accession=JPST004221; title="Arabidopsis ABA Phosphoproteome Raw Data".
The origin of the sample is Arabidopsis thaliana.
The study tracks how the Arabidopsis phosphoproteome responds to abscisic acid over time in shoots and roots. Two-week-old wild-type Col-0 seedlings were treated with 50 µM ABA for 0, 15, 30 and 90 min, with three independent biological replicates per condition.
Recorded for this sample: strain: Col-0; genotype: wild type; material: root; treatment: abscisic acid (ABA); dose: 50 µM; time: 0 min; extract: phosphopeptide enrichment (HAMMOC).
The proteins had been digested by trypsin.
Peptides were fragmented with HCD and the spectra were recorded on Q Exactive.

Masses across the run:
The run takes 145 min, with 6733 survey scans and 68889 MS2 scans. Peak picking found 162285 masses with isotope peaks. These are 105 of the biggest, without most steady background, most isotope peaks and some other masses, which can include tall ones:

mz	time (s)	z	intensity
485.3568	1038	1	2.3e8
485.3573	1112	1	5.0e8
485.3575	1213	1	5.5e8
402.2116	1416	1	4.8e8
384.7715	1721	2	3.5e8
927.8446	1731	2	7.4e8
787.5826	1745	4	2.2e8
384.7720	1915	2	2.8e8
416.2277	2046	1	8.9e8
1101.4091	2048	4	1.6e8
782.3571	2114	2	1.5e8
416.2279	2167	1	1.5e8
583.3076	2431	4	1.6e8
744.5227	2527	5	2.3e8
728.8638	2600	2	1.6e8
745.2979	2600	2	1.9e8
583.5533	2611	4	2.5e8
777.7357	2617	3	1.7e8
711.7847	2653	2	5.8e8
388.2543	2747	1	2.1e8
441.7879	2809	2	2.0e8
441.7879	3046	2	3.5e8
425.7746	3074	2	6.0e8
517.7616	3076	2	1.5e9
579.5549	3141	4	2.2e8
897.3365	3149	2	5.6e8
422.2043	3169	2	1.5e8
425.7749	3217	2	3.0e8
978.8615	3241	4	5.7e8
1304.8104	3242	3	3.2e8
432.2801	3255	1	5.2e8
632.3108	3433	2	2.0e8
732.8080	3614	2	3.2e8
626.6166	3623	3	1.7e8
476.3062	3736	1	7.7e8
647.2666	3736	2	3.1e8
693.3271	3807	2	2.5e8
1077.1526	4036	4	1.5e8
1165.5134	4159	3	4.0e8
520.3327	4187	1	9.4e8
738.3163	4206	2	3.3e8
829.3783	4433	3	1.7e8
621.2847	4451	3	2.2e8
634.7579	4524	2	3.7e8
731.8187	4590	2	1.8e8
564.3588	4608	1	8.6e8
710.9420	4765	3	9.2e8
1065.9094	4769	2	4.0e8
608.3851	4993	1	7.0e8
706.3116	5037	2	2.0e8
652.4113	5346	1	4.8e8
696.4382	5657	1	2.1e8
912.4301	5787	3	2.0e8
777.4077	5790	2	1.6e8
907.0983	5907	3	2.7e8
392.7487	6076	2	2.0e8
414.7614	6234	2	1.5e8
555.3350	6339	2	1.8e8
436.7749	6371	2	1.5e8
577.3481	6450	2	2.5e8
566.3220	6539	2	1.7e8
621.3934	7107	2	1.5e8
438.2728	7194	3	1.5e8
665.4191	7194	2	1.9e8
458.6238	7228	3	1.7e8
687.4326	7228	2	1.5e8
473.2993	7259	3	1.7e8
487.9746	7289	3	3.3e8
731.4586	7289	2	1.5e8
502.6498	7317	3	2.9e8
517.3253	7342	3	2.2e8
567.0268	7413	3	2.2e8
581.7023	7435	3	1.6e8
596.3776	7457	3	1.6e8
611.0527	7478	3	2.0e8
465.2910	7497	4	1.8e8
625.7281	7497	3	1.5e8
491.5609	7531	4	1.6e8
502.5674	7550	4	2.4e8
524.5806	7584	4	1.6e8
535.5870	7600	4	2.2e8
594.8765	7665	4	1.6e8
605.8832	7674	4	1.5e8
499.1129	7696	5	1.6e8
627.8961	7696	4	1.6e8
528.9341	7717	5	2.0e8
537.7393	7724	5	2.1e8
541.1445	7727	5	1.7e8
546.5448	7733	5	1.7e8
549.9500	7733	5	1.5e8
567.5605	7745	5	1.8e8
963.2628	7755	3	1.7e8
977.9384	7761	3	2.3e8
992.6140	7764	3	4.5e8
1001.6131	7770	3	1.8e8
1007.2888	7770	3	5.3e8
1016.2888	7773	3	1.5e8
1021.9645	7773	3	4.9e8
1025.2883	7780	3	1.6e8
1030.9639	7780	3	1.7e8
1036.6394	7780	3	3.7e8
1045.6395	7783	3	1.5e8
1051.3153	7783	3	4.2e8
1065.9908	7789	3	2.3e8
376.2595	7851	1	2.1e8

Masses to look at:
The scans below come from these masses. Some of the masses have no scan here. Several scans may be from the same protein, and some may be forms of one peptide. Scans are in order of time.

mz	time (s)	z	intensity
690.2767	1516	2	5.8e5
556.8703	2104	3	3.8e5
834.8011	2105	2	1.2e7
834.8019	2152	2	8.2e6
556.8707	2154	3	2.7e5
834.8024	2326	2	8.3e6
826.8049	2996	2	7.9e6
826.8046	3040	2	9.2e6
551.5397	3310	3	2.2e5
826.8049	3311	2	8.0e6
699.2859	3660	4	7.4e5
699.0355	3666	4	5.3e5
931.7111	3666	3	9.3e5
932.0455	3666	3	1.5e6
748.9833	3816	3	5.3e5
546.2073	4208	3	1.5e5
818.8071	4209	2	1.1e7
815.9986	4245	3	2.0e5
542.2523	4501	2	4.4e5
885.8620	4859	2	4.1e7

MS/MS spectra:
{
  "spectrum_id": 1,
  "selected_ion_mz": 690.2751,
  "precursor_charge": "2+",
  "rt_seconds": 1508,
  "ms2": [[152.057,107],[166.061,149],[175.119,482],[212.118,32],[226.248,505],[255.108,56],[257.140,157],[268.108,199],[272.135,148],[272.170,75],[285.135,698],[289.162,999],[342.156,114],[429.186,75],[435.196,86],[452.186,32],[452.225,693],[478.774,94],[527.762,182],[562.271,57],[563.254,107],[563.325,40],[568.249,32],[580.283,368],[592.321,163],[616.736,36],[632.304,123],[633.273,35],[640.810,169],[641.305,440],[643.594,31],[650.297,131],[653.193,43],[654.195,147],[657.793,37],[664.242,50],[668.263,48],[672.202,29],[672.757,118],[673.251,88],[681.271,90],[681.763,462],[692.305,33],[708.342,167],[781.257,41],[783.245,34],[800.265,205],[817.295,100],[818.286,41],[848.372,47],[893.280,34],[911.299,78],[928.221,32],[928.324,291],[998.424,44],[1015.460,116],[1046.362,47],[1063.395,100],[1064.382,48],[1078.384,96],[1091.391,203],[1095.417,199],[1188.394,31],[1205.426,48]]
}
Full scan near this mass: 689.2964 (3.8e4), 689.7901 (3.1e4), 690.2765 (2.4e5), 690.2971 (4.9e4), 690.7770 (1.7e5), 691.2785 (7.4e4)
Interpretation: FHGSY[Phospho]QQYNR (90%)
Protein: Assimilatory sulfite reductase (ferredoxin), chloroplastic (SIR, Q9LZ66)
Labelled peaks: y1 = 175.12, y2 = 289.16, y3 = 452.23, y4 = 580.28, y5 = 708.34, y8 = 1095.42, y9++ = 616.74, b2 = 285.14, b3 = 342.16, b4 = 429.19, b6 = 800.27, b7 = 928.32, b8 = 1091.39, b9 = 1205.43, y2-NH3 = 272.14, y3-NH3 = 435.20, y4-H2O = 562.27, y4-NH3 = 563.25, y8-NH3 = 1078.38, b5-H2O = 654.20, b6-NH3 = 783.25, b7-NH3 = 911.30, b9-NH3 = 1188.39, a2 = 257.14, a8 = 1063.40, precursor-H2O++ = 681.27, precursor-NH3++ = 681.76

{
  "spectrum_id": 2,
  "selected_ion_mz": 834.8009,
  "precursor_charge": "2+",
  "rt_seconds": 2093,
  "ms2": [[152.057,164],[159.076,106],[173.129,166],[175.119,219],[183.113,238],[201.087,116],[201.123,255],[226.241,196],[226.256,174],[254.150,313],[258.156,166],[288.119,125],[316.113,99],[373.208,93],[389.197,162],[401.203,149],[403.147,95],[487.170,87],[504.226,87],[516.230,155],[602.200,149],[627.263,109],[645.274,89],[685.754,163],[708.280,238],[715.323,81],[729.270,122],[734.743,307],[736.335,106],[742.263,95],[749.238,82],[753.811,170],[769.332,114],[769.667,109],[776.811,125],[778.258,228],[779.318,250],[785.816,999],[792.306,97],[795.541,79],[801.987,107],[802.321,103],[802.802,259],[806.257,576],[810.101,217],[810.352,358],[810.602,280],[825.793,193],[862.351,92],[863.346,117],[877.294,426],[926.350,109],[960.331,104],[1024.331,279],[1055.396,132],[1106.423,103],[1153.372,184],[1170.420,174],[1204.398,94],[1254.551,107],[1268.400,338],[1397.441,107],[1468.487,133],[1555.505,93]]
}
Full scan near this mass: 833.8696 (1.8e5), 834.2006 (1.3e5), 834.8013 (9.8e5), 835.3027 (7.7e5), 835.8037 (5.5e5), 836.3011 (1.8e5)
Interpretation: ISAEDEM[Oxidation]AGM[Oxidation]DMT[Phospho]R (99%)
Protein: Ammonium transporter 1 member 2 (AMT1-2, Q9ZPJ8)
Labelled peaks: y1 = 175.12, y3 = 487.17, y4 = 602.20, y5 = 749.24, y6 = 806.26, y7 = 877.29, y8 = 1024.33, y9 = 1153.37, y10 = 1268.40, y11 = 1397.44, y12 = 1468.49, y12++ = 734.74, y13 = 1555.51, y13++ = 778.26, b2 = 201.12, b4 = 401.20, b5 = 516.23, b6 = 645.27, b7 = 792.31, b8 = 863.35, y2-H3PO4 = 258.16, y3-H3PO4 = 389.20, y4-H3PO4 = 504.23, y6-H3PO4 = 708.28, y6-CH4SO = 742.26, y7-H3PO4 = 779.32, y8-H3PO4 = 926.35, y8-CH4SO = 960.33, y9-H3PO4 = 1055.40, y10-H3PO4 = 1170.42, y10-CH4SO = 1204.40, y12-H3PO4++ = 685.75, y13-H3PO4++ = 729.27, b2-H2O = 183.11, b3-H2O = 254.15, b6-H2O = 627.26, a2 = 173.13, a4 = 373.21, precursor-H3PO4++ = 785.82, precursor-CH4SO++ = 802.80, precursor-H2O++ = 825.79, SA internal = 159.08, AE internal = 201.09, SAE internal = 288.12, AED internal = 316.11, SAED internal = 403.15

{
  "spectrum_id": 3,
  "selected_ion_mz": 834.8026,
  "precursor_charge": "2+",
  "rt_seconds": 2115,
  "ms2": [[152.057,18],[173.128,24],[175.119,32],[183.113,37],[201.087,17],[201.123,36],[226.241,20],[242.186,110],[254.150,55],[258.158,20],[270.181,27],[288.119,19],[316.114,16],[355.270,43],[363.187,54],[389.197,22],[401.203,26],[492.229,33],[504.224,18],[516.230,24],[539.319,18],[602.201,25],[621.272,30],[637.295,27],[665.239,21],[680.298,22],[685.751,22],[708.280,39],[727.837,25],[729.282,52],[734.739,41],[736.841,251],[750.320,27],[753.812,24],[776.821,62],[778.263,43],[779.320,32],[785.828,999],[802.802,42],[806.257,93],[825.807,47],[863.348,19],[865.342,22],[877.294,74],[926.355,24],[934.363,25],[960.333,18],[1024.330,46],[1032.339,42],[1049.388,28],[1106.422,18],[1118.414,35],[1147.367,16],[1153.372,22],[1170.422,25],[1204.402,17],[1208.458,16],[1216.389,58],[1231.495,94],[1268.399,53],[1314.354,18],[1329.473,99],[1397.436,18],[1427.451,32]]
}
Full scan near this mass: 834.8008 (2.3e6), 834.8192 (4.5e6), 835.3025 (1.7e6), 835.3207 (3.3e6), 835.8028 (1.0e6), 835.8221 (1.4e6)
The same precursor as scan 2 and at about the same time. Shared peaks include that scan's y6, y7, y8, y9, y10, y11, y12++ and y13++.
Interpretation: ISAEDEM[Oxidation]AGM[Oxidation]DMT[Phospho]R (99%)
Protein: Ammonium transporter 1 member 2 (AMT1-2, Q9ZPJ8)
Labelled peaks: y1 = 175.12, y4 = 602.20, y6 = 806.26, y7 = 877.29, y8 = 1024.33, y9 = 1153.37, y10 = 1268.40, y11 = 1397.44, y12++ = 734.74, y13++ = 778.26, b2 = 201.12, b4 = 401.20, b5 = 516.23, b8 = 863.35, y2-H3PO4 = 258.16, y3-H3PO4 = 389.20, y4-H3PO4 = 504.22, y6-H3PO4 = 708.28, y7-H3PO4 = 779.32, y8-H3PO4 = 926.36, y8-CH4SO = 960.33, y10-H3PO4 = 1170.42, y10-CH4SO = 1204.40, y12-H3PO4++ = 685.75, b2-H2O = 183.11, b3-H2O = 254.15, b10-H2O = 1049.39, a2 = 173.13, precursor-CH4SO++ = 802.80, AE internal = 201.09, SAE internal = 288.12, AED internal = 316.11

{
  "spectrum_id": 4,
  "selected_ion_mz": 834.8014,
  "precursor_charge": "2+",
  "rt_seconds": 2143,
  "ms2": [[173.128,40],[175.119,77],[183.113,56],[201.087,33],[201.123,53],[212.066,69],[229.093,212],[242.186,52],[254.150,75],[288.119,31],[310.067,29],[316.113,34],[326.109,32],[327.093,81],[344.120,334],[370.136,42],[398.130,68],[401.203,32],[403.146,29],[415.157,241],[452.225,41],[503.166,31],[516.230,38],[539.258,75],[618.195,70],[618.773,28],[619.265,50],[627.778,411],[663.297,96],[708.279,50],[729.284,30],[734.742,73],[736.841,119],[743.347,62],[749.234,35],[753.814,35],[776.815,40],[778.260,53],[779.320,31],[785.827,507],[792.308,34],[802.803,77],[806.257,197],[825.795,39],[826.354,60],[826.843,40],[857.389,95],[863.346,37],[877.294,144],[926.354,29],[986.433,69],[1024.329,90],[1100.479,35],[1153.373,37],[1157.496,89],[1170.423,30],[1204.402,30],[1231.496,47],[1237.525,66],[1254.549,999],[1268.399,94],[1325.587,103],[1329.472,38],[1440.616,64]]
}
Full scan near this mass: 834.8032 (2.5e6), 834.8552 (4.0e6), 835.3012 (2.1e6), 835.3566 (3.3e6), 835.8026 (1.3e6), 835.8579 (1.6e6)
The same precursor as scan 2. A modification may sit on another residue here, which would move the fragments between the two sites. Recurring here: scan 2's y5, y6, y7, y8, y9, y10, y12++ and y13++.
Interpretation: ISAEDEM[Oxidation]AGMDM[Oxidation]T[Phospho]R (98%)
Protein: Ammonium transporter 1 member 2 (AMT1-2, Q9ZPJ8)
Labelled peaks: y1 = 175.12, y3 = 503.17, y4 = 618.20, y5 = 749.23, y6 = 806.26, y7 = 877.29, y8 = 1024.33, y9 = 1153.37, y10 = 1268.40, y12++ = 734.74, y13++ = 778.26, b2 = 201.12, b4 = 401.20, b5 = 516.23, b7 = 792.31, b8 = 863.35, y6-H3PO4 = 708.28, y7-H3PO4 = 779.32, y8-H3PO4 = 926.35, y10-H3PO4 = 1170.42, y10-CH4SO = 1204.40, b2-H2O = 183.11, b3-H2O = 254.15, a2 = 173.13, precursor-CH4SO++ = 802.80, precursor-H2O++ = 825.80, SAE internal = 288.12, AED internal = 316.11, SAED internal = 403.15
Probably mixed in: NNDAPGNENGFSGGYR, 2+, precursor 834.86. Ions: b2 = 229.09, b3 = 344.12, b4 = 415.16, y4 = 452.23, y5 = 539.26, y7 = 743.35, y8 = 857.39, y9 = 986.43, y10 = 1100.48, y11 = 1157.50, y12 = 1254.55, y13 = 1325.59, y14 = 1440.62

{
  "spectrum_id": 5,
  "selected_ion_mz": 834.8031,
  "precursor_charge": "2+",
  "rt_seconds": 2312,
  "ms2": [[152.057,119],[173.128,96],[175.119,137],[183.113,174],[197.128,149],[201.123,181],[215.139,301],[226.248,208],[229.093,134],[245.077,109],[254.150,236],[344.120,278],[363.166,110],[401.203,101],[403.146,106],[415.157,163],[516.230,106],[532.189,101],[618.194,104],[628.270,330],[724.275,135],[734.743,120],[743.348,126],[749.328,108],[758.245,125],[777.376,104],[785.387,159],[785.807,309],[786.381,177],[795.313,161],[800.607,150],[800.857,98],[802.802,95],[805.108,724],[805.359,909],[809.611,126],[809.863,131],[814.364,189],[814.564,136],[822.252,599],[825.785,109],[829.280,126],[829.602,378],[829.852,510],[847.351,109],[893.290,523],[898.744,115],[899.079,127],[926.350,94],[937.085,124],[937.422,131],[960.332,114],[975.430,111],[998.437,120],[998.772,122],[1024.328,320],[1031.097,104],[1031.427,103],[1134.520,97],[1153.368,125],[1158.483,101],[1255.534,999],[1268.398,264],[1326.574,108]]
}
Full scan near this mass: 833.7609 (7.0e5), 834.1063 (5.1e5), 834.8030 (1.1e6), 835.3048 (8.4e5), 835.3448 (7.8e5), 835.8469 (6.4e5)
Same precursor as scan 3, but 3 min later. A modification may sit on another residue here, which would move the fragments between the two sites. Recurring here: scan 3's b2, b4, b5, y1, y8, y9, y10 and y12++.
Interpretation: ISAEDEMAGM[Oxidation]DM[Oxidation]T[Phospho]R (99%)
Protein: Ammonium transporter 1 member 2 (AMT1-2, Q9ZPJ8)
Labelled peaks: y1 = 175.12, y4 = 618.19, y6 = 822.25, y7 = 893.29, y8 = 1024.33, y9 = 1153.37, y10 = 1268.40, y12++ = 734.74, b2 = 201.12, b4 = 401.20, b5 = 516.23, b8 = 847.35, y6-H3PO4 = 724.28, y7-H3PO4 = 795.31, y8-H3PO4 = 926.35, y8-CH4SO = 960.33, b2-H2O = 183.11, b3-H2O = 254.15, a2 = 173.13, precursor-H3PO4++ = 785.81, precursor-CH4SO++ = 802.80, SAED internal = 403.15

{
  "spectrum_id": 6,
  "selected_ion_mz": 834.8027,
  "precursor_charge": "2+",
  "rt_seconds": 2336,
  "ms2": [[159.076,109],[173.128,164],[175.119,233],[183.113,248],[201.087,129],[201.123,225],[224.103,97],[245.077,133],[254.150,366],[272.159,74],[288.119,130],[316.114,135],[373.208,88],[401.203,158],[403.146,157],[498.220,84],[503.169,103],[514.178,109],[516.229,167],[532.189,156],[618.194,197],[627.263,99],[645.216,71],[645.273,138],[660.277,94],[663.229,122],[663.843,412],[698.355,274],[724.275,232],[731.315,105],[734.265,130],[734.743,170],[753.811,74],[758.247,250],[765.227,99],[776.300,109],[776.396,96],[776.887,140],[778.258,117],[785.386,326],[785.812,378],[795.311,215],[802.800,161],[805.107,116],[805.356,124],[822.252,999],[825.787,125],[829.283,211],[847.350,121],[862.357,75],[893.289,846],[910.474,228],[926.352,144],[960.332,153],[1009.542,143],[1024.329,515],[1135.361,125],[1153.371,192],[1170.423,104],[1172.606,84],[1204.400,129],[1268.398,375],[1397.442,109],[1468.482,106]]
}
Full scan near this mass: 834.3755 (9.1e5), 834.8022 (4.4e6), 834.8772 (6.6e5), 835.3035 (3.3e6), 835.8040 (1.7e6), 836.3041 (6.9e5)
Same precursor as scan 3, but 4 min later. A modification may sit on another residue here, which would move the fragments between the two sites. Recurring here: scan 3's b5, y1, y8, y9, y10, y11, y12++ and y13++.
Interpretation: ISAEDEMAGM[Oxidation]DM[Oxidation]T[Phospho]R (99%)
Protein: Ammonium transporter 1 member 2 (AMT1-2, Q9ZPJ8)
Labelled peaks: y1 = 175.12, y3 = 503.17, y4 = 618.19, y5 = 765.23, y6 = 822.25, y7 = 893.29, y8 = 1024.33, y9 = 1153.37, y10 = 1268.40, y11 = 1397.44, y12 = 1468.48, y12++ = 734.74, y13++ = 778.26, b2 = 201.12, b3 = 272.16, b4 = 401.20, b5 = 516.23, b6 = 645.27, b8 = 847.35, y6-H3PO4 = 724.28, y7-H3PO4 = 795.31, y8-H3PO4 = 926.35, y8-CH4SO = 960.33, y9-H2O = 1135.36, y10-H3PO4 = 1170.42, y10-CH4SO = 1204.40, b2-H2O = 183.11, b3-H2O = 254.15, b5-H2O = 498.22, b6-H2O = 627.26, a2 = 173.13, a4 = 373.21, precursor-H3PO4++ = 785.81, precursor-CH4SO++ = 802.80, precursor-H2O++ = 825.79, SA internal = 159.08, AE internal = 201.09, ED internal = 245.08, SAE internal = 288.12, AED internal = 316.11, SAED internal = 403.15

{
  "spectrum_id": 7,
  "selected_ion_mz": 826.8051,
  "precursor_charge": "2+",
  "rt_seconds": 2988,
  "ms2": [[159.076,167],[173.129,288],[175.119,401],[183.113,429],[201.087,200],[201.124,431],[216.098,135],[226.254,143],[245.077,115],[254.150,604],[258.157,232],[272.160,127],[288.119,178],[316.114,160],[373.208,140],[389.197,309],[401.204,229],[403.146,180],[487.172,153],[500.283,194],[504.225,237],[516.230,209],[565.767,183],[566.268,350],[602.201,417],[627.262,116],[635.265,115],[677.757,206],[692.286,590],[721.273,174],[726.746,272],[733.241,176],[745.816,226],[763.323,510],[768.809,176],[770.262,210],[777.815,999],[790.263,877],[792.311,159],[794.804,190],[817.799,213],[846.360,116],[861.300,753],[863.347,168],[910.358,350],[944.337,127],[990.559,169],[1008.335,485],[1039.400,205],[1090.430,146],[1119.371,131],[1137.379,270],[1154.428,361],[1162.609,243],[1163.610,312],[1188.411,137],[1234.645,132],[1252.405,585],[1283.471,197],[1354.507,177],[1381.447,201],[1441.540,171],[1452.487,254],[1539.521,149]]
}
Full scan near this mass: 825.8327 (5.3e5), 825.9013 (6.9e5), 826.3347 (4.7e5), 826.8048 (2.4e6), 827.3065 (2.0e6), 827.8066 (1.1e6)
Compared with scan 2, the neutral mass is about 15.99 Da lighter. The peaks in common include scan 2's b2, b4, b5, b7, b8, y1, y3 and y4. Shifted by that mass: scan 2's y5 to 733.24, y6 to 790.26, y7 to 861.30, y8 to 1008.34, y9 to 1137.38.
Interpretation: ISAEDEM[Oxidation]AGMDMT[Phospho]R (99%)
Protein: Ammonium transporter 1 member 2 (AMT1-2, Q9ZPJ8)
Labelled peaks: y1 = 175.12, y3 = 487.17, y4 = 602.20, y5 = 733.24, y6 = 790.26, y7 = 861.30, y8 = 1008.34, y9 = 1137.38, y10 = 1252.41, y11 = 1381.45, y12 = 1452.49, y12++ = 726.75, y13 = 1539.52, y13++ = 770.26, b2 = 201.12, b3 = 272.16, b4 = 401.20, b5 = 516.23, b7 = 792.31, b8 = 863.35, y2-H3PO4 = 258.16, y3-H3PO4 = 389.20, y4-H3PO4 = 504.23, y5-H3PO4 = 635.27, y6-H3PO4 = 692.29, y7-H3PO4 = 763.32, y8-H3PO4 = 910.36, y8-CH4SO = 944.34, y9-H3PO4 = 1039.40, y9-H2O = 1119.37, y10-H3PO4 = 1154.43, y10-CH4SO = 1188.41, y11-H3PO4 = 1283.47, y12-H3PO4 = 1354.51, y12-H3PO4++ = 677.76, y13-H3PO4 = 1441.54, y13-H3PO4++ = 721.27, b2-H2O = 183.11, b3-H2O = 254.15, b6-H2O = 627.26, a2 = 173.13, a4 = 373.21, precursor-H3PO4++ = 777.82, precursor-CH4SO++ = 794.80, precursor-H2O++ = 817.80, SA internal = 159.08, AE internal = 201.09, ED internal = 245.08, SAE internal = 288.12, AED internal = 316.11, SAED internal = 403.15

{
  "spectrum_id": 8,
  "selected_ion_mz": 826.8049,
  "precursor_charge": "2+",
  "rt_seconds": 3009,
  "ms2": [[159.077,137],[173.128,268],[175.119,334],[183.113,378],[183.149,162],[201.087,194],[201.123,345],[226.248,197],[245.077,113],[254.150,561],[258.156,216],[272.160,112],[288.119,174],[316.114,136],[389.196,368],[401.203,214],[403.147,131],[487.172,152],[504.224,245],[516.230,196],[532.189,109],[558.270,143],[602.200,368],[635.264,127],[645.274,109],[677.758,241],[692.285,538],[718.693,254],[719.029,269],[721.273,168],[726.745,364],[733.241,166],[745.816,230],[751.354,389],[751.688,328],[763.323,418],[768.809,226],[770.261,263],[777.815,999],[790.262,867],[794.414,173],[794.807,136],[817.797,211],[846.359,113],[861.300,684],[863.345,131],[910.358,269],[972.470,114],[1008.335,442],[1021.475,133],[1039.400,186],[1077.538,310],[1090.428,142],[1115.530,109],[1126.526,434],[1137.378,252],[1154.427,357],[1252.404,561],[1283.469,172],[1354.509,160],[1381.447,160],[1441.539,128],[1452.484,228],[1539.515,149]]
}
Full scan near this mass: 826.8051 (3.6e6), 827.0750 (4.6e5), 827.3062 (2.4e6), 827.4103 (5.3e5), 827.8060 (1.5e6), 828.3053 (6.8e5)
The same precursor as scan 7 and at about the same time. Shared peaks include that scan's y8, y9, y10, y11, y12, y12++, y13 and y13++.
Interpretation: ISAEDEM[Oxidation]AGMDMT[Phospho]R (99%)
Protein: Ammonium transporter 1 member 2 (AMT1-2, Q9ZPJ8)
Labelled peaks: y1 = 175.12, y3 = 487.17, y4 = 602.20, y5 = 733.24, y6 = 790.26, y7 = 861.30, y8 = 1008.34, y9 = 1137.38, y10 = 1252.40, y11 = 1381.45, y12 = 1452.48, y12++ = 726.75, y13 = 1539.52, y13++ = 770.26, b2 = 201.12, b3 = 272.16, b4 = 401.20, b5 = 516.23, b6 = 645.27, b8 = 863.35, y2-H3PO4 = 258.16, y3-H3PO4 = 389.20, y4-H3PO4 = 504.22, y5-H3PO4 = 635.26, y6-H3PO4 = 692.29, y7-H3PO4 = 763.32, y8-H3PO4 = 910.36, y9-H3PO4 = 1039.40, y10-H3PO4 = 1154.43, y11-H3PO4 = 1283.47, y12-H3PO4 = 1354.51, y12-H3PO4++ = 677.76, y13-H3PO4 = 1441.54, y13-H3PO4++ = 721.27, b2-H2O = 183.11, b3-H2O = 254.15, a2 = 173.13, precursor-H3PO4++ = 777.82, precursor-CH4SO++ = 794.81, precursor-H2O++ = 817.80, SA internal = 159.08, AE internal = 201.09, ED internal = 245.08, SAE internal = 288.12, AED internal = 316.11, SAED internal = 403.15

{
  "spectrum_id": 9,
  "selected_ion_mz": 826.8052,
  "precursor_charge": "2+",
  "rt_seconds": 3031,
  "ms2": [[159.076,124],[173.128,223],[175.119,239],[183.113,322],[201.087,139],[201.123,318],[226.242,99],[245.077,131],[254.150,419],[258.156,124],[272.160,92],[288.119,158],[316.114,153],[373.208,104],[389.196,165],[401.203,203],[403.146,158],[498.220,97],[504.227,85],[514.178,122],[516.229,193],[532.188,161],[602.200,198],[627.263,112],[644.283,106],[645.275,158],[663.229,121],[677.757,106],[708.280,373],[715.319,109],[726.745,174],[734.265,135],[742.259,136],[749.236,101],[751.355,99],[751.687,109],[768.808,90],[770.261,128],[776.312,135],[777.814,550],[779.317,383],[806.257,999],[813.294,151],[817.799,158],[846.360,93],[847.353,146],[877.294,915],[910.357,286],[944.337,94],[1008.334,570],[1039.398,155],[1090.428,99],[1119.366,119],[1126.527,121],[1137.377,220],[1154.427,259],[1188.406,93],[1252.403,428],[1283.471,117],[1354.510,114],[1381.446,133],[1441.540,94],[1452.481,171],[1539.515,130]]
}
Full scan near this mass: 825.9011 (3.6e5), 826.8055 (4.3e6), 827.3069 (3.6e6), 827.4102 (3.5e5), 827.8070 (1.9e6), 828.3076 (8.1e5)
The same precursor as scan 7. A modification may sit on another residue here, which would move the fragments between the two sites. Recurring here: scan 7's y8, y9, y10, y11, y12, y12++, y13 and y13++.
Interpretation: ISAEDEMAGM[Oxidation]DMT[Phospho]R (99%)
Protein: Ammonium transporter 1 member 2 (AMT1-2, Q9ZPJ8)
Labelled peaks: y1 = 175.12, y4 = 602.20, y5 = 749.24, y6 = 806.26, y7 = 877.29, y8 = 1008.33, y9 = 1137.38, y10 = 1252.40, y11 = 1381.45, y12 = 1452.48, y12++ = 726.75, y13 = 1539.52, y13++ = 770.26, b2 = 201.12, b3 = 272.16, b4 = 401.20, b5 = 516.23, b6 = 645.28, b7 = 776.31, b8 = 847.35, y2-H3PO4 = 258.16, y3-H3PO4 = 389.20, y4-H3PO4 = 504.23, y6-H3PO4 = 708.28, y6-CH4SO = 742.26, y7-H3PO4 = 779.32, y7-CH4SO = 813.29, y8-H3PO4 = 910.36, y8-CH4SO = 944.34, y9-H3PO4 = 1039.40, y9-H2O = 1119.37, y10-H3PO4 = 1154.43, y10-CH4SO = 1188.41, y11-H3PO4 = 1283.47, y12-H3PO4 = 1354.51, y12-H3PO4++ = 677.76, y13-H3PO4 = 1441.54, b2-H2O = 183.11, b3-H2O = 254.15, b5-H2O = 498.22, b6-H2O = 627.26, a2 = 173.13, a4 = 373.21, precursor-H3PO4++ = 777.81, precursor-H2O++ = 817.80, SA internal = 159.08, AE internal = 201.09, ED internal = 245.08, SAE internal = 288.12, AED internal = 316.11, SAED internal = 403.15

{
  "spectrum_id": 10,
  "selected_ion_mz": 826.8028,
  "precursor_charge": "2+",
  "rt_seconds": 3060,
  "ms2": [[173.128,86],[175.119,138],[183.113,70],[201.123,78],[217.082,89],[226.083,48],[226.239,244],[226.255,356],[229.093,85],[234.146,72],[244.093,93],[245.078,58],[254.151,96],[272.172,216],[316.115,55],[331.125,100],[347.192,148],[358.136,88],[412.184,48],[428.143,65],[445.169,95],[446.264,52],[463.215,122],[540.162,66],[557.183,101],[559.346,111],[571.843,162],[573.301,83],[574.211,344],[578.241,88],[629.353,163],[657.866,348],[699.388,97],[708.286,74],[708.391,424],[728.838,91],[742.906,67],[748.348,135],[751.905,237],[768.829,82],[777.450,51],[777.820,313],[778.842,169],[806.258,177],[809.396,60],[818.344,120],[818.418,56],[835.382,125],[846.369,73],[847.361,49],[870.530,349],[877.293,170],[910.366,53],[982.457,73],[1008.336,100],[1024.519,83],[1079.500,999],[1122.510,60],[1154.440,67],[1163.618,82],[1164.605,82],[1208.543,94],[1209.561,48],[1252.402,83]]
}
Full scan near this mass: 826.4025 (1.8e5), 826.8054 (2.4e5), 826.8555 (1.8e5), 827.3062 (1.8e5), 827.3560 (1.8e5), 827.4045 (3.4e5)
Interpretation: ISAEDEMAGM[Oxidation]DMT[Phospho]R (50%); ISAEDEMAGMDM[Oxidation]T[Phospho]R (40%)
Same sequence; the site is what is uncertain.
Protein: Ammonium transporter 1 member 2 (AMT1-2, Q9ZPJ8)
Labelled peaks, taking the likeliest candidate: y1 = 175.12, y6 = 806.26, y7 = 877.29, y8 = 1008.34, y10 = 1252.40, b2 = 201.12, y6-H3PO4 = 708.29, y8-H3PO4 = 910.37, b2-H2O = 183.11, b3-H2O = 254.15, a2 = 173.13, precursor-H3PO4++ = 777.82
Probably mixed in: SENNEPFSGLDGGDSK, 2+, precursor 826.86. Ions: b2 = 217.08, y2 = 234.15, b3 = 331.13, b4 = 445.17, y5 = 463.22, b5 = 574.21, y6 = 578.24, y8 = 748.35, y9 = 835.38, y11 = 1079.50, y12 = 1208.54

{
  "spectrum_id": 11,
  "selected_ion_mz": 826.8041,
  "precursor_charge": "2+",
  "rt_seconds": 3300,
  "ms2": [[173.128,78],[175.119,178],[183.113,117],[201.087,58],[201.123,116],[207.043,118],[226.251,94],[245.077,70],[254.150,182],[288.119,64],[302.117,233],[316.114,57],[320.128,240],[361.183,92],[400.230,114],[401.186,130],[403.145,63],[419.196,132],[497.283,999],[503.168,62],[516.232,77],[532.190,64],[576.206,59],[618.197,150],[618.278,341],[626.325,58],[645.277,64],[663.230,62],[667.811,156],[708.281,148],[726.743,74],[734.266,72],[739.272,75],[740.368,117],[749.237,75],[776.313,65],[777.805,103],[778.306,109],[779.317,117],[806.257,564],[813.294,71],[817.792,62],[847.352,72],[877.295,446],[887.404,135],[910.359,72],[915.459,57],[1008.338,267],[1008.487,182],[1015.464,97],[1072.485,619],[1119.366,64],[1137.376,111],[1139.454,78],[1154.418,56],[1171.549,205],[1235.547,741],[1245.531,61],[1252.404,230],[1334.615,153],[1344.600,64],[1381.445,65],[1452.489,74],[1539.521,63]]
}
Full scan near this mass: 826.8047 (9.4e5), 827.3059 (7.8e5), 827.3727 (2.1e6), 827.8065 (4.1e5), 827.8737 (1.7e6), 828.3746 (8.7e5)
Same precursor as scan 8, but 5 min later. A modification may sit on another residue here, which would move the fragments between the two sites. Shared peaks include scan 8's y1, y8, y9, y10, y11, y12, y12++ and y13.
Interpretation: ISAEDEMAGMDM[Oxidation]T[Phospho]R (98%)
Protein: Ammonium transporter 1 member 2 (AMT1-2, Q9ZPJ8)
Labelled peaks: y1 = 175.12, y3 = 503.17, y4 = 618.20, y5 = 749.24, y6 = 806.26, y7 = 877.30, y8 = 1008.34, y9 = 1137.38, y10 = 1252.40, y11 = 1381.45, y12 = 1452.49, y12++ = 726.74, y13 = 1539.52, b2 = 201.12, b5 = 516.23, b6 = 645.28, b7 = 776.31, b8 = 847.35, y6-H3PO4 = 708.28, y7-H3PO4 = 779.32, y7-CH4SO = 813.29, y8-H3PO4 = 910.36, y9-H2O = 1119.37, y10-H3PO4 = 1154.42, b2-H2O = 183.11, b3-H2O = 254.15, a2 = 173.13, precursor-H2O++ = 817.79, SAE internal = 288.12, AED internal = 316.11, SAED internal = 403.15

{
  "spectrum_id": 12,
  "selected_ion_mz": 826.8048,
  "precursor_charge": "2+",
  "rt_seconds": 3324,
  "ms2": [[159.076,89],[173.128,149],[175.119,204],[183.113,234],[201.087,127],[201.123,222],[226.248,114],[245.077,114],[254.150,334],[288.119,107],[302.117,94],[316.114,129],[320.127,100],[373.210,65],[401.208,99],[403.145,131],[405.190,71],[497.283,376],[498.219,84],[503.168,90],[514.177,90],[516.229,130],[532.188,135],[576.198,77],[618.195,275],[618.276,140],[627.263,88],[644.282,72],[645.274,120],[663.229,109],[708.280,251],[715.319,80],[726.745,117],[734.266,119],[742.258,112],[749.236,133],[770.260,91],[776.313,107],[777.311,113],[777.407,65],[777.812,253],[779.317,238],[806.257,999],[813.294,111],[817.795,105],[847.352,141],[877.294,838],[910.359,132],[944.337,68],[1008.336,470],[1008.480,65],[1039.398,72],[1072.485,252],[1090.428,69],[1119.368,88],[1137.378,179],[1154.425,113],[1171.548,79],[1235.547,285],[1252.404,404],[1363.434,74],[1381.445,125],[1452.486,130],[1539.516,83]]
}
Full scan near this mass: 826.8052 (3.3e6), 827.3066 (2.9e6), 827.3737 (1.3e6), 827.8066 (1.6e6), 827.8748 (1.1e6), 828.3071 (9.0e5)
The same precursor as scan 8, but 5 min later. A modification may sit on another residue here, which would move the fragments between the two sites. Shared peaks include scan 8's y8, y9, y10, y11, y12, y12++, y13 and y13++.
Interpretation: ISAEDEMAGMDM[Oxidation]T[Phospho]R (99%)
Protein: Ammonium transporter 1 member 2 (AMT1-2, Q9ZPJ8)
Labelled peaks: y1 = 175.12, y3 = 503.17, y4 = 618.20, y5 = 749.24, y6 = 806.26, y7 = 877.29, y8 = 1008.34, y9 = 1137.38, y10 = 1252.40, y11 = 1381.45, y12 = 1452.49, y12++ = 726.75, y13 = 1539.52, y13++ = 770.26, b2 = 201.12, b5 = 516.23, b6 = 645.27, b7 = 776.31, b8 = 847.35, y3-H3PO4 = 405.19, y6-H3PO4 = 708.28, y6-CH4SO = 742.26, y7-H3PO4 = 779.32, y7-CH4SO = 813.29, y8-H3PO4 = 910.36, y8-CH4SO = 944.34, y9-H3PO4 = 1039.40, y9-H2O = 1119.37, y10-H3PO4 = 1154.43, y11-H2O = 1363.43, b2-H2O = 183.11, b3-H2O = 254.15, b5-H2O = 498.22, b6-H2O = 627.26, a2 = 173.13, precursor-H3PO4++ = 777.81, precursor-H2O++ = 817.80, SA internal = 159.08, AE internal = 201.09, ED internal = 245.08, SAE internal = 288.12, AED internal = 316.11, SAED internal = 403.15

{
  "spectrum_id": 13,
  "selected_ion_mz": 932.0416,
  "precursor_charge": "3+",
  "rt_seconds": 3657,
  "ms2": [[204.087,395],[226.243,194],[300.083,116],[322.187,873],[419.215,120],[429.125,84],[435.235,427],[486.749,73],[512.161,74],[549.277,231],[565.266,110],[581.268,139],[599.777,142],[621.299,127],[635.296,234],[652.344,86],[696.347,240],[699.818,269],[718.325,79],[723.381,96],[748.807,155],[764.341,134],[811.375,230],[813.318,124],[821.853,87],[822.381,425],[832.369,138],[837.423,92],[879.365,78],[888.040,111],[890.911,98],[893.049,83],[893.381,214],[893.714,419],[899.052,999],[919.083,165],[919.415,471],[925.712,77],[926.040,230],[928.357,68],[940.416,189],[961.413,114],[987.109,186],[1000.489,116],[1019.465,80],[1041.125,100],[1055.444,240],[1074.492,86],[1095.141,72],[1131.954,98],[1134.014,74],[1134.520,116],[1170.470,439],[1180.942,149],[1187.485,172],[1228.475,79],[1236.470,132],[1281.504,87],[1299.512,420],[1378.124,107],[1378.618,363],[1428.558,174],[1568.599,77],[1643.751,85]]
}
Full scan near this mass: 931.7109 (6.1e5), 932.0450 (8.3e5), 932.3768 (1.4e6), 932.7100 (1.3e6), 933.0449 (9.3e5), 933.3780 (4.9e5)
Interpretation: S[Phospho]DDETEQQHPWGTQIENHSGDFR at M+1 (80%); other (20%)
Protein: hypothetical protein (AT9943_LOCUS17359, A0A7G2F7V6), if the peptide is right
Labelled peaks: y2 = 322.19, y5 = 581.27, y6 = 718.33, y7 = 832.37, y8 = 961.41, y9 = 1074.49, y14 = 1643.75, y14++ = 822.38, y15++ = 890.91, y19++ = 1134.01, b21++ = 1236.47, b3-H3PO4 = 300.08, b4-H3PO4 = 429.13, b21-H3PO4++ = 1187.49, precursor-H3PO4+++ = 899.05, precursor-H2O+++ = 925.71, precursor-NH3+++ = 926.04, y19++ 13C = 1134.52

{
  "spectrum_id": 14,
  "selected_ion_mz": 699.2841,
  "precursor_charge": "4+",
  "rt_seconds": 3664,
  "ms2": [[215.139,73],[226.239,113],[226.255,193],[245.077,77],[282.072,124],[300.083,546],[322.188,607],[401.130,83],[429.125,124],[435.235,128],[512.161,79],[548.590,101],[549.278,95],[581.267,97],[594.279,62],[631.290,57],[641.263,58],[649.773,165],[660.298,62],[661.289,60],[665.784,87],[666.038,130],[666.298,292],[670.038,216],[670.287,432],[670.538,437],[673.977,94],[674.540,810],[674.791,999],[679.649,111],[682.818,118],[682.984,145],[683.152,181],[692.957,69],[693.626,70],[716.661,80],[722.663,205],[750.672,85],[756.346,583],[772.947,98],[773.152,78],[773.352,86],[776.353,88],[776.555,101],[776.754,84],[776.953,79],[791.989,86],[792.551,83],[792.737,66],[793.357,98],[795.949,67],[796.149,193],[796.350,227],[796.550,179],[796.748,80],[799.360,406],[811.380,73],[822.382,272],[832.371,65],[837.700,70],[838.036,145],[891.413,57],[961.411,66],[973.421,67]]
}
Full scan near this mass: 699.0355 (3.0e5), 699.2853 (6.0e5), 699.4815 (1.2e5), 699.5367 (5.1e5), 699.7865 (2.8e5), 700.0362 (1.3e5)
Interpretation: S[Phospho]DDETEQQHPWGTQIENHSGDFR at M+1 (85%); other (15%)
Protein: hypothetical protein (AT9943_LOCUS17359, A0A7G2F7V6)
Labelled peaks: y2 = 322.19, y5 = 581.27, y7 = 832.37, y8 = 961.41, y14++ = 822.38, y14+++ = 548.59, y15+++ = 594.28, y17+++ = 679.65, y18+++ = 722.66, y19+++ = 756.35, y20+++ = 799.36, y21+++ = 837.70, b3-H3PO4 = 300.08, b4-H3PO4 = 429.13, precursor-H3PO4++++ = 674.54, precursor-H3PO4++++ 13C = 674.79, y21+++ 13C = 838.04

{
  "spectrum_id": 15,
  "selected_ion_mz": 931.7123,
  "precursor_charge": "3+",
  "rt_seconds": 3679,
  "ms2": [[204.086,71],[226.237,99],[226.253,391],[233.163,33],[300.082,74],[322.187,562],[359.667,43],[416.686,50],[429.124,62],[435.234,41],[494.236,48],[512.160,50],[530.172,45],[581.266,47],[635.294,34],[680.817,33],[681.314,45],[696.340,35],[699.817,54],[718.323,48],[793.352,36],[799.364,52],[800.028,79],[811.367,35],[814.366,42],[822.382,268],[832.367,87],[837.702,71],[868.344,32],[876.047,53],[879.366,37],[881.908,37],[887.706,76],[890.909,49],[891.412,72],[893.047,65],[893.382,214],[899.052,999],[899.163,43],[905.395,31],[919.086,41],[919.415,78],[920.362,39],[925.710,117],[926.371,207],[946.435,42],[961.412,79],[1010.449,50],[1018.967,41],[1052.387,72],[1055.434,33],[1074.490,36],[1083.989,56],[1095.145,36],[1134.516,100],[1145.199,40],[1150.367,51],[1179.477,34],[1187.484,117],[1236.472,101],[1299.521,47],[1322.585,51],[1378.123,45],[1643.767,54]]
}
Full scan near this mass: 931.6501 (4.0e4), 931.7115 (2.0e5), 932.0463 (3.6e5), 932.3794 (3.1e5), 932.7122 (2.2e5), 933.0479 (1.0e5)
Interpretation: S[Phospho]DDETEQQHPWGTQIENHSGDFR (95%)
Protein: hypothetical protein (AT9943_LOCUS17359, A0A7G2F7V6)
Labelled peaks: y2 = 322.19, y4 = 494.24, y5 = 581.27, y6 = 718.32, y6++ = 359.67, y7 = 832.37, y7++ = 416.69, y8 = 961.41, y9 = 1074.49, y12++ = 680.82, y14 = 1643.77, y14++ = 822.38, y15++ = 890.91, y17++ = 1018.97, y20+++ = 799.36, y21+++ = 837.70, y22+++ = 876.05, b9 = 1150.37, b21++ = 1236.47, y15-H2O++ = 881.91, y16-NH3++ = 946.44, y17-NH3++ = 1010.45, b3-H3PO4 = 300.08, b4-H3PO4 = 429.12, b5-H3PO4 = 530.17, b9-H3PO4 = 1052.39, b21-H3PO4++ = 1187.48, precursor-H3PO4+++ = 899.05, precursor-H2O+++ = 925.71, y12++ 13C = 681.31, y15++ 13C = 891.41

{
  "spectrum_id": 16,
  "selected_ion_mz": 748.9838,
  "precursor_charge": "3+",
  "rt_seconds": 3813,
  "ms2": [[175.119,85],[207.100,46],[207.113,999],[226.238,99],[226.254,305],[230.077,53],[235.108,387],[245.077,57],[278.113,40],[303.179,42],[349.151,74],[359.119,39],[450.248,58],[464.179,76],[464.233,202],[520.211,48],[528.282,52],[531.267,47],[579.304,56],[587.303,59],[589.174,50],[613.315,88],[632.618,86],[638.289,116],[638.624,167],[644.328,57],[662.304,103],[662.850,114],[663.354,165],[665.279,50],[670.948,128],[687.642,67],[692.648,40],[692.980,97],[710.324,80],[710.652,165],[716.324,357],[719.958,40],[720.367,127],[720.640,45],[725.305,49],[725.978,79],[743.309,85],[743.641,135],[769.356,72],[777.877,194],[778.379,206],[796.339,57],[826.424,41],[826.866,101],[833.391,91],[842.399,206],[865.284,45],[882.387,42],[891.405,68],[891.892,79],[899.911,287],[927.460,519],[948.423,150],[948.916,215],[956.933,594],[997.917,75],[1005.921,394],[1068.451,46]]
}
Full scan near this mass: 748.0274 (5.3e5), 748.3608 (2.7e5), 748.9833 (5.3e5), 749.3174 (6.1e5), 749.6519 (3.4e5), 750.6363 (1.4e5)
Interpretation: AYNDEDDVS[Phospho]TKPWGHFAGR (80%); AYNDEDDVST[Phospho]KPWGHFAGR (20%)
Same sequence; the site is what is uncertain.
Protein: Ammonium transporter 1 member 2 (AMT1-2, Q9ZPJ8)
Labelled peaks, taking the likeliest candidate: y1 = 175.12, y3 = 303.18, y4 = 450.25, y5 = 587.30, y6 = 644.33, y8 = 927.46, y8++ = 464.23, y9++ = 528.28, y11++ = 662.30, y13++ = 769.36, y14++ = 826.87, y17++ = 1005.92, y17+++ = 670.95, y18+++ = 725.31, b2 = 235.11, b3 = 349.15, b4 = 464.18, y11-H3PO4++ = 613.32, y12-H3PO4++ = 662.85, y13-H3PO4++ = 720.37, y14-H3PO4++ = 777.88, y15-H3PO4++ = 842.40, y15-H2O++ = 882.39, y16-H3PO4++ = 899.91, y17-H3PO4++ = 956.93, a2 = 207.11, precursor-H3PO4+++ = 716.32, precursor-NH3+++ = 743.31, ND internal = 230.08, DE internal = 245.08, YN internal = 278.11, NDE internal = 359.12, y12-H3PO4++ 13C = 663.35, precursor-NH3+++ 13C = 743.64, y14-H3PO4++ 13C = 778.38

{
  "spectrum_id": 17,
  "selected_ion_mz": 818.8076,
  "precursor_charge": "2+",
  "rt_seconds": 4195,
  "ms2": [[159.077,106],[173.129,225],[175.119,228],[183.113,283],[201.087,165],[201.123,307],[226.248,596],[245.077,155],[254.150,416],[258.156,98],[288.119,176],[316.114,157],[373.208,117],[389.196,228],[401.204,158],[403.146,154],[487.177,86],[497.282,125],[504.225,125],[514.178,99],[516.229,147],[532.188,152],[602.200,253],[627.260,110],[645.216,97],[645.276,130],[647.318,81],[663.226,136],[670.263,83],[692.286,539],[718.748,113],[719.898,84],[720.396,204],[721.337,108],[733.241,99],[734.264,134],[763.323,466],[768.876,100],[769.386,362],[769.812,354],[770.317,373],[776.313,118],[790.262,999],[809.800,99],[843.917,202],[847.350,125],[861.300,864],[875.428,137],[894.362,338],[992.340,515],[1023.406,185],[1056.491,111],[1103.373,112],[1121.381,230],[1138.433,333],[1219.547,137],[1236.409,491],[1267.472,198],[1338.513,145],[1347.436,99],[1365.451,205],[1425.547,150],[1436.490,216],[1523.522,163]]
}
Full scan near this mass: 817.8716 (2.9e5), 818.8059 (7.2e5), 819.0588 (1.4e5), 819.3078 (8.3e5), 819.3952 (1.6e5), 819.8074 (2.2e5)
Compared with scan 11, the neutral mass is about 15.99 Da lighter. Recurring here: scan 11's b2, b5, b6, b7, b8 and y1. Shifted by that mass: that scan's y3 to 487.18, y4 to 602.20, y5 to 733.24, y6 to 790.26, y7 to 861.30.
Interpretation: ISAEDEMAGMDMT[Phospho]R (99%)
Protein: Ammonium transporter 1 member 2 (AMT1-2, Q9ZPJ8)
Labelled peaks: y1 = 175.12, y3 = 487.18, y4 = 602.20, y5 = 733.24, y6 = 790.26, y7 = 861.30, y8 = 992.34, y9 = 1121.38, y10 = 1236.41, y11 = 1365.45, y12 = 1436.49, y12++ = 718.75, y13 = 1523.52, b2 = 201.12, b4 = 401.20, b5 = 516.23, b6 = 645.28, b7 = 776.31, b8 = 847.35, y2-H3PO4 = 258.16, y3-H3PO4 = 389.20, y4-H3PO4 = 504.23, y6-H3PO4 = 692.29, y7-H3PO4 = 763.32, y8-H3PO4 = 894.36, y9-H3PO4 = 1023.41, y9-H2O = 1103.37, y10-H3PO4 = 1138.43, y11-H3PO4 = 1267.47, y11-H2O = 1347.44, y12-H3PO4 = 1338.51, y13-H3PO4 = 1425.55, b2-H2O = 183.11, b3-H2O = 254.15, b6-H2O = 627.26, a2 = 173.13, a4 = 373.21, precursor-H3PO4++ = 769.81, precursor-H2O++ = 809.80, SA internal = 159.08, AE internal = 201.09, ED internal = 245.08, SAE internal = 288.12, AED internal = 316.11, SAED internal = 403.15, precursor-H3PO4++ 13C = 770.32

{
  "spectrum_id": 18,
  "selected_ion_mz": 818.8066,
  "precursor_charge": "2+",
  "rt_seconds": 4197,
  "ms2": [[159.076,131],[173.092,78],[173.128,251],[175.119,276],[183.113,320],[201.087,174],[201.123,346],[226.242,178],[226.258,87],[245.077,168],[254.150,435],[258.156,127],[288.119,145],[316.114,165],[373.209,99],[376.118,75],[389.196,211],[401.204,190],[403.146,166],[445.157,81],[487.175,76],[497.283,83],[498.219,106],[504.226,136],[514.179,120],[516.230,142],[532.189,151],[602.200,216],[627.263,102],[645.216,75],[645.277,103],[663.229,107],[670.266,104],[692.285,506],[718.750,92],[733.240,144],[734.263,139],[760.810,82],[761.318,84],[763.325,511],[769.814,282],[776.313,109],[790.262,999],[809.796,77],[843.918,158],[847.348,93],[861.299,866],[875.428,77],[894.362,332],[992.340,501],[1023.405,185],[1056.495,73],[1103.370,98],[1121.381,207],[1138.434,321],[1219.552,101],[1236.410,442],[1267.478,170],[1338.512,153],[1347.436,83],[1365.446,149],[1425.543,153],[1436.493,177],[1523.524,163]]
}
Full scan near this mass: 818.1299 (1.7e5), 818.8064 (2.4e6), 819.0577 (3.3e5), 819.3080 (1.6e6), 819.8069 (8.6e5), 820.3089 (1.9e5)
Same precursor as scan 17 and at about the same time. Recurring here: scan 17's y7, y8, y9, y10, y11, y12, y12++ and y13.
Interpretation: ISAEDEMAGMDMT[Phospho]R (99%)
Protein: Ammonium transporter 1 member 2 (AMT1-2, Q9ZPJ8)
Labelled peaks: y1 = 175.12, y3 = 487.18, y4 = 602.20, y5 = 733.24, y6 = 790.26, y7 = 861.30, y8 = 992.34, y9 = 1121.38, y10 = 1236.41, y11 = 1365.45, y12 = 1436.49, y12++ = 718.75, y13 = 1523.52, b2 = 201.12, b4 = 401.20, b5 = 516.23, b6 = 645.28, b7 = 776.31, b8 = 847.35, y2-H3PO4 = 258.16, y3-H3PO4 = 389.20, y4-H3PO4 = 504.23, y6-H3PO4 = 692.29, y7-H3PO4 = 763.33, y8-H3PO4 = 894.36, y9-H3PO4 = 1023.41, y9-H2O = 1103.37, y10-H3PO4 = 1138.43, y11-H3PO4 = 1267.48, y11-H2O = 1347.44, y12-H3PO4 = 1338.51, y13-H3PO4 = 1425.54, b2-H2O = 183.11, b3-H2O = 254.15, b5-H2O = 498.22, b6-H2O = 627.26, a2 = 173.13, a4 = 373.21, precursor-H3PO4++ = 769.81, precursor-H2O++ = 809.80, SA internal = 159.08, AE-CO internal = 173.09, AE internal = 201.09, ED internal = 245.08, SAE internal = 288.12, AED internal = 316.11, DEM internal = 376.12, SAED internal = 403.15, AEDE internal = 445.16

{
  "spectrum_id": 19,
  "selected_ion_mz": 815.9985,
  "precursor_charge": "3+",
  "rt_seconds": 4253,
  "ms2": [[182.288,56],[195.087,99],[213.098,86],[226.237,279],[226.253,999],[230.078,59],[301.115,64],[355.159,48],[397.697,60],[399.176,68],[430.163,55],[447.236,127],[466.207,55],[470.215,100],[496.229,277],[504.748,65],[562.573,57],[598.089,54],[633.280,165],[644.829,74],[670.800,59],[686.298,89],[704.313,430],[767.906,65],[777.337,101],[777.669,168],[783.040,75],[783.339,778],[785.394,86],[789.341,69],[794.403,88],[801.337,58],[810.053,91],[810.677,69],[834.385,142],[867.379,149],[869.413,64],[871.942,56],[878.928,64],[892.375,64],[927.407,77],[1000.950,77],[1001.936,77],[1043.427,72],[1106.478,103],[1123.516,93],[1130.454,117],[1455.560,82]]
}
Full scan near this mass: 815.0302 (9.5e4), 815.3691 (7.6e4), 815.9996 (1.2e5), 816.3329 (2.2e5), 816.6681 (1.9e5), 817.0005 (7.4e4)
Interpretation: HGGFAYAYNDEDDVS[Phospho]TKPWGH (80%); HGGFAYAYNDEDDVST[Phospho]KPWGH (20%)
Same sequence; the site is what is uncertain.
Protein: Ammonium transporter 1 member 2 (AMT1-2, Q9ZPJ8)
Labelled peaks, taking the likeliest candidate: y2 = 213.10, y4 = 496.23, y7 = 892.38, y9 = 1106.48, b2 = 195.09, b4 = 399.18, b5 = 470.22, b6 = 633.28, b7 = 704.31, b8 = 867.38, b13 = 1455.56, y7-H3PO4 = 794.40, y7-H3PO4++ = 397.70, y8-H3PO4++ = 447.24, y9-H3PO4++ = 504.75, y10-H3PO4 = 1123.52, b7-H2O = 686.30, precursor-H3PO4+++ = 783.34, ND internal = 230.08

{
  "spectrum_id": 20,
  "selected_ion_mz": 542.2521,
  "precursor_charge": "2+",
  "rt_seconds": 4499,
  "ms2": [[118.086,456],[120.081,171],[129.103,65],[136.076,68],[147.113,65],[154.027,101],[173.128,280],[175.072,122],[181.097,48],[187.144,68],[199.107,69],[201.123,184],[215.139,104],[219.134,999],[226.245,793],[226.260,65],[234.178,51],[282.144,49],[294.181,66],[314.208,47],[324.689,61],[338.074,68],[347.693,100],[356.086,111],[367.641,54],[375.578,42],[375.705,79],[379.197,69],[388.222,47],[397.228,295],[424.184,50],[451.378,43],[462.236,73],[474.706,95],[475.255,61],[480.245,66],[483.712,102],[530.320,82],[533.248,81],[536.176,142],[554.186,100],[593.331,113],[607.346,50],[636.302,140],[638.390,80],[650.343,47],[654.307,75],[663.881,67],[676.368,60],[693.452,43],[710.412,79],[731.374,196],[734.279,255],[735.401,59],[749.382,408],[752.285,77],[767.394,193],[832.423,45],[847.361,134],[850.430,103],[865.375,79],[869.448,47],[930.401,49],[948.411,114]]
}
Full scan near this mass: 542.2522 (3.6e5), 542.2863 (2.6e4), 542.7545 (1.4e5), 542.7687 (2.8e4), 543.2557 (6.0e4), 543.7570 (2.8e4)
Interpretation: SST[Phospho]PTPTLTV (85%); other (15%)
Protein: Ammonium transporter 1 member 2 (AMT1-2, Q9ZPJ8)
Labelled peaks: y1 = 118.09, y2 = 219.13, y5 = 530.32, b2 = 175.07, b3 = 356.09, b5 = 554.19, b7 = 752.29, b8 = 865.38, y2-H2O = 201.12, y3-H2O = 314.21, y7-H2O = 710.41, b3-H2O = 338.07, b5-H2O = 536.18, b7-H3PO4 = 654.31, b7-H2O = 734.28, b8-H3PO4 = 767.39, b8-H2O = 847.36, b9-H2O = 948.41, precursor-H2O++ = 533.25, PT-H2O internal = 181.10, TL-CO internal = 187.14, PT internal = 199.11, TL internal = 215.14

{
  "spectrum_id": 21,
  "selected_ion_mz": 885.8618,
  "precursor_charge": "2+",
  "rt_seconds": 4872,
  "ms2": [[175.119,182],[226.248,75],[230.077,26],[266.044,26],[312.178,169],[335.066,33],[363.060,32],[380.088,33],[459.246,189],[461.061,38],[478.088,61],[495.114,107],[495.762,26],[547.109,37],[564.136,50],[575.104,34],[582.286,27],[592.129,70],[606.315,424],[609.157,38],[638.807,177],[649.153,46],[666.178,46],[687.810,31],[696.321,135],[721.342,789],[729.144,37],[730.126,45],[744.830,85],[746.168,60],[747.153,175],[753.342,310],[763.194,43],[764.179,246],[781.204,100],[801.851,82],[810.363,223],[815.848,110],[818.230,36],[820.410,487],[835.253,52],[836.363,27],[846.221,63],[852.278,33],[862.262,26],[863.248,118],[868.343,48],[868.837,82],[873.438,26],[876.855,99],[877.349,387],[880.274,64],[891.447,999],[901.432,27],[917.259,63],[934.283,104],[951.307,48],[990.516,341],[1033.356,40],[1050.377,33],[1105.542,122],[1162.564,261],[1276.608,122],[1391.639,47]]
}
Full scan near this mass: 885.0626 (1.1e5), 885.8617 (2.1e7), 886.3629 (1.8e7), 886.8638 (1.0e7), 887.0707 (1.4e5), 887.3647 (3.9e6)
Interpretation: not identified

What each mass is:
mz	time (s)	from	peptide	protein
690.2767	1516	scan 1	FHGSY[Phospho]QQYNR	SIR
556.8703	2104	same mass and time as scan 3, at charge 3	ISAEDEM[Oxidation]AGM[Oxidation]DMT[Phospho]R	AMT1-2
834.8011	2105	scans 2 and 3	ISAEDEM[Oxidation]AGM[Oxidation]DMT[Phospho]R	AMT1-2
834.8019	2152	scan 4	ISAEDEM[Oxidation]AGMDM[Oxidation]T[Phospho]R	AMT1-2
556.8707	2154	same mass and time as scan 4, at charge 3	ISAEDEM[Oxidation]AGMDM[Oxidation]T[Phospho]R	AMT1-2
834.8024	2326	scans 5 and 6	ISAEDEMAGM[Oxidation]DM[Oxidation]T[Phospho]R	AMT1-2
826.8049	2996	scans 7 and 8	ISAEDEM[Oxidation]AGMDMT[Phospho]R	AMT1-2
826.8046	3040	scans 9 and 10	ISAEDEMAGM[Oxidation]DMT[Phospho]R	AMT1-2
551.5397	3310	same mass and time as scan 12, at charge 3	ISAEDEMAGMDM[Oxidation]T[Phospho]R	AMT1-2
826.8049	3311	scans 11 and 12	ISAEDEMAGMDM[Oxidation]T[Phospho]R	AMT1-2
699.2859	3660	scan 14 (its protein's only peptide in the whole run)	S[Phospho]DDETEQQHPWGTQIENHSGDFR at M+1	hypothetical protein (A0A7G2F7V6) (rests on one peptide)
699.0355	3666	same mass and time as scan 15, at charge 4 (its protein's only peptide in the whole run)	S[Phospho]DDETEQQHPWGTQIENHSGDFR	hypothetical protein (A0A7G2F7V6) (rests on one peptide)
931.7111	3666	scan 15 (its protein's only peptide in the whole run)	S[Phospho]DDETEQQHPWGTQIENHSGDFR	hypothetical protein (A0A7G2F7V6) (rests on one peptide)
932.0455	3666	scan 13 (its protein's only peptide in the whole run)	S[Phospho]DDETEQQHPWGTQIENHSGDFR at M+1 (uncertain)	hypothetical protein (A0A7G2F7V6), if the peptide is right (rests on one peptide)
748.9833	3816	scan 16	AYNDEDDVS[Phospho]TKPWGHFAGR (site uncertain)	AMT1-2
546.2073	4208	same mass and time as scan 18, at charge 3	ISAEDEMAGMDMT[Phospho]R	AMT1-2
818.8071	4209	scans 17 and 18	ISAEDEMAGMDMT[Phospho]R	AMT1-2
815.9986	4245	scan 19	HGGFAYAYNDEDDVS[Phospho]TKPWGH (site uncertain)	AMT1-2
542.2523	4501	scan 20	SST[Phospho]PTPTLTV	AMT1-2
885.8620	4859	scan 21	unknown	-

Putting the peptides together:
- Scans 2, 3, 4, 5, 6, 7, 8, 9, 10, 11, 12, 16, 17, 18, 19 and 20: 4 peptides of Ammonium transporter 1 member 2 (AMT1-2, Q9ZPJ8). These scans cover residues 460-498 and 505-514 of its 514 residues.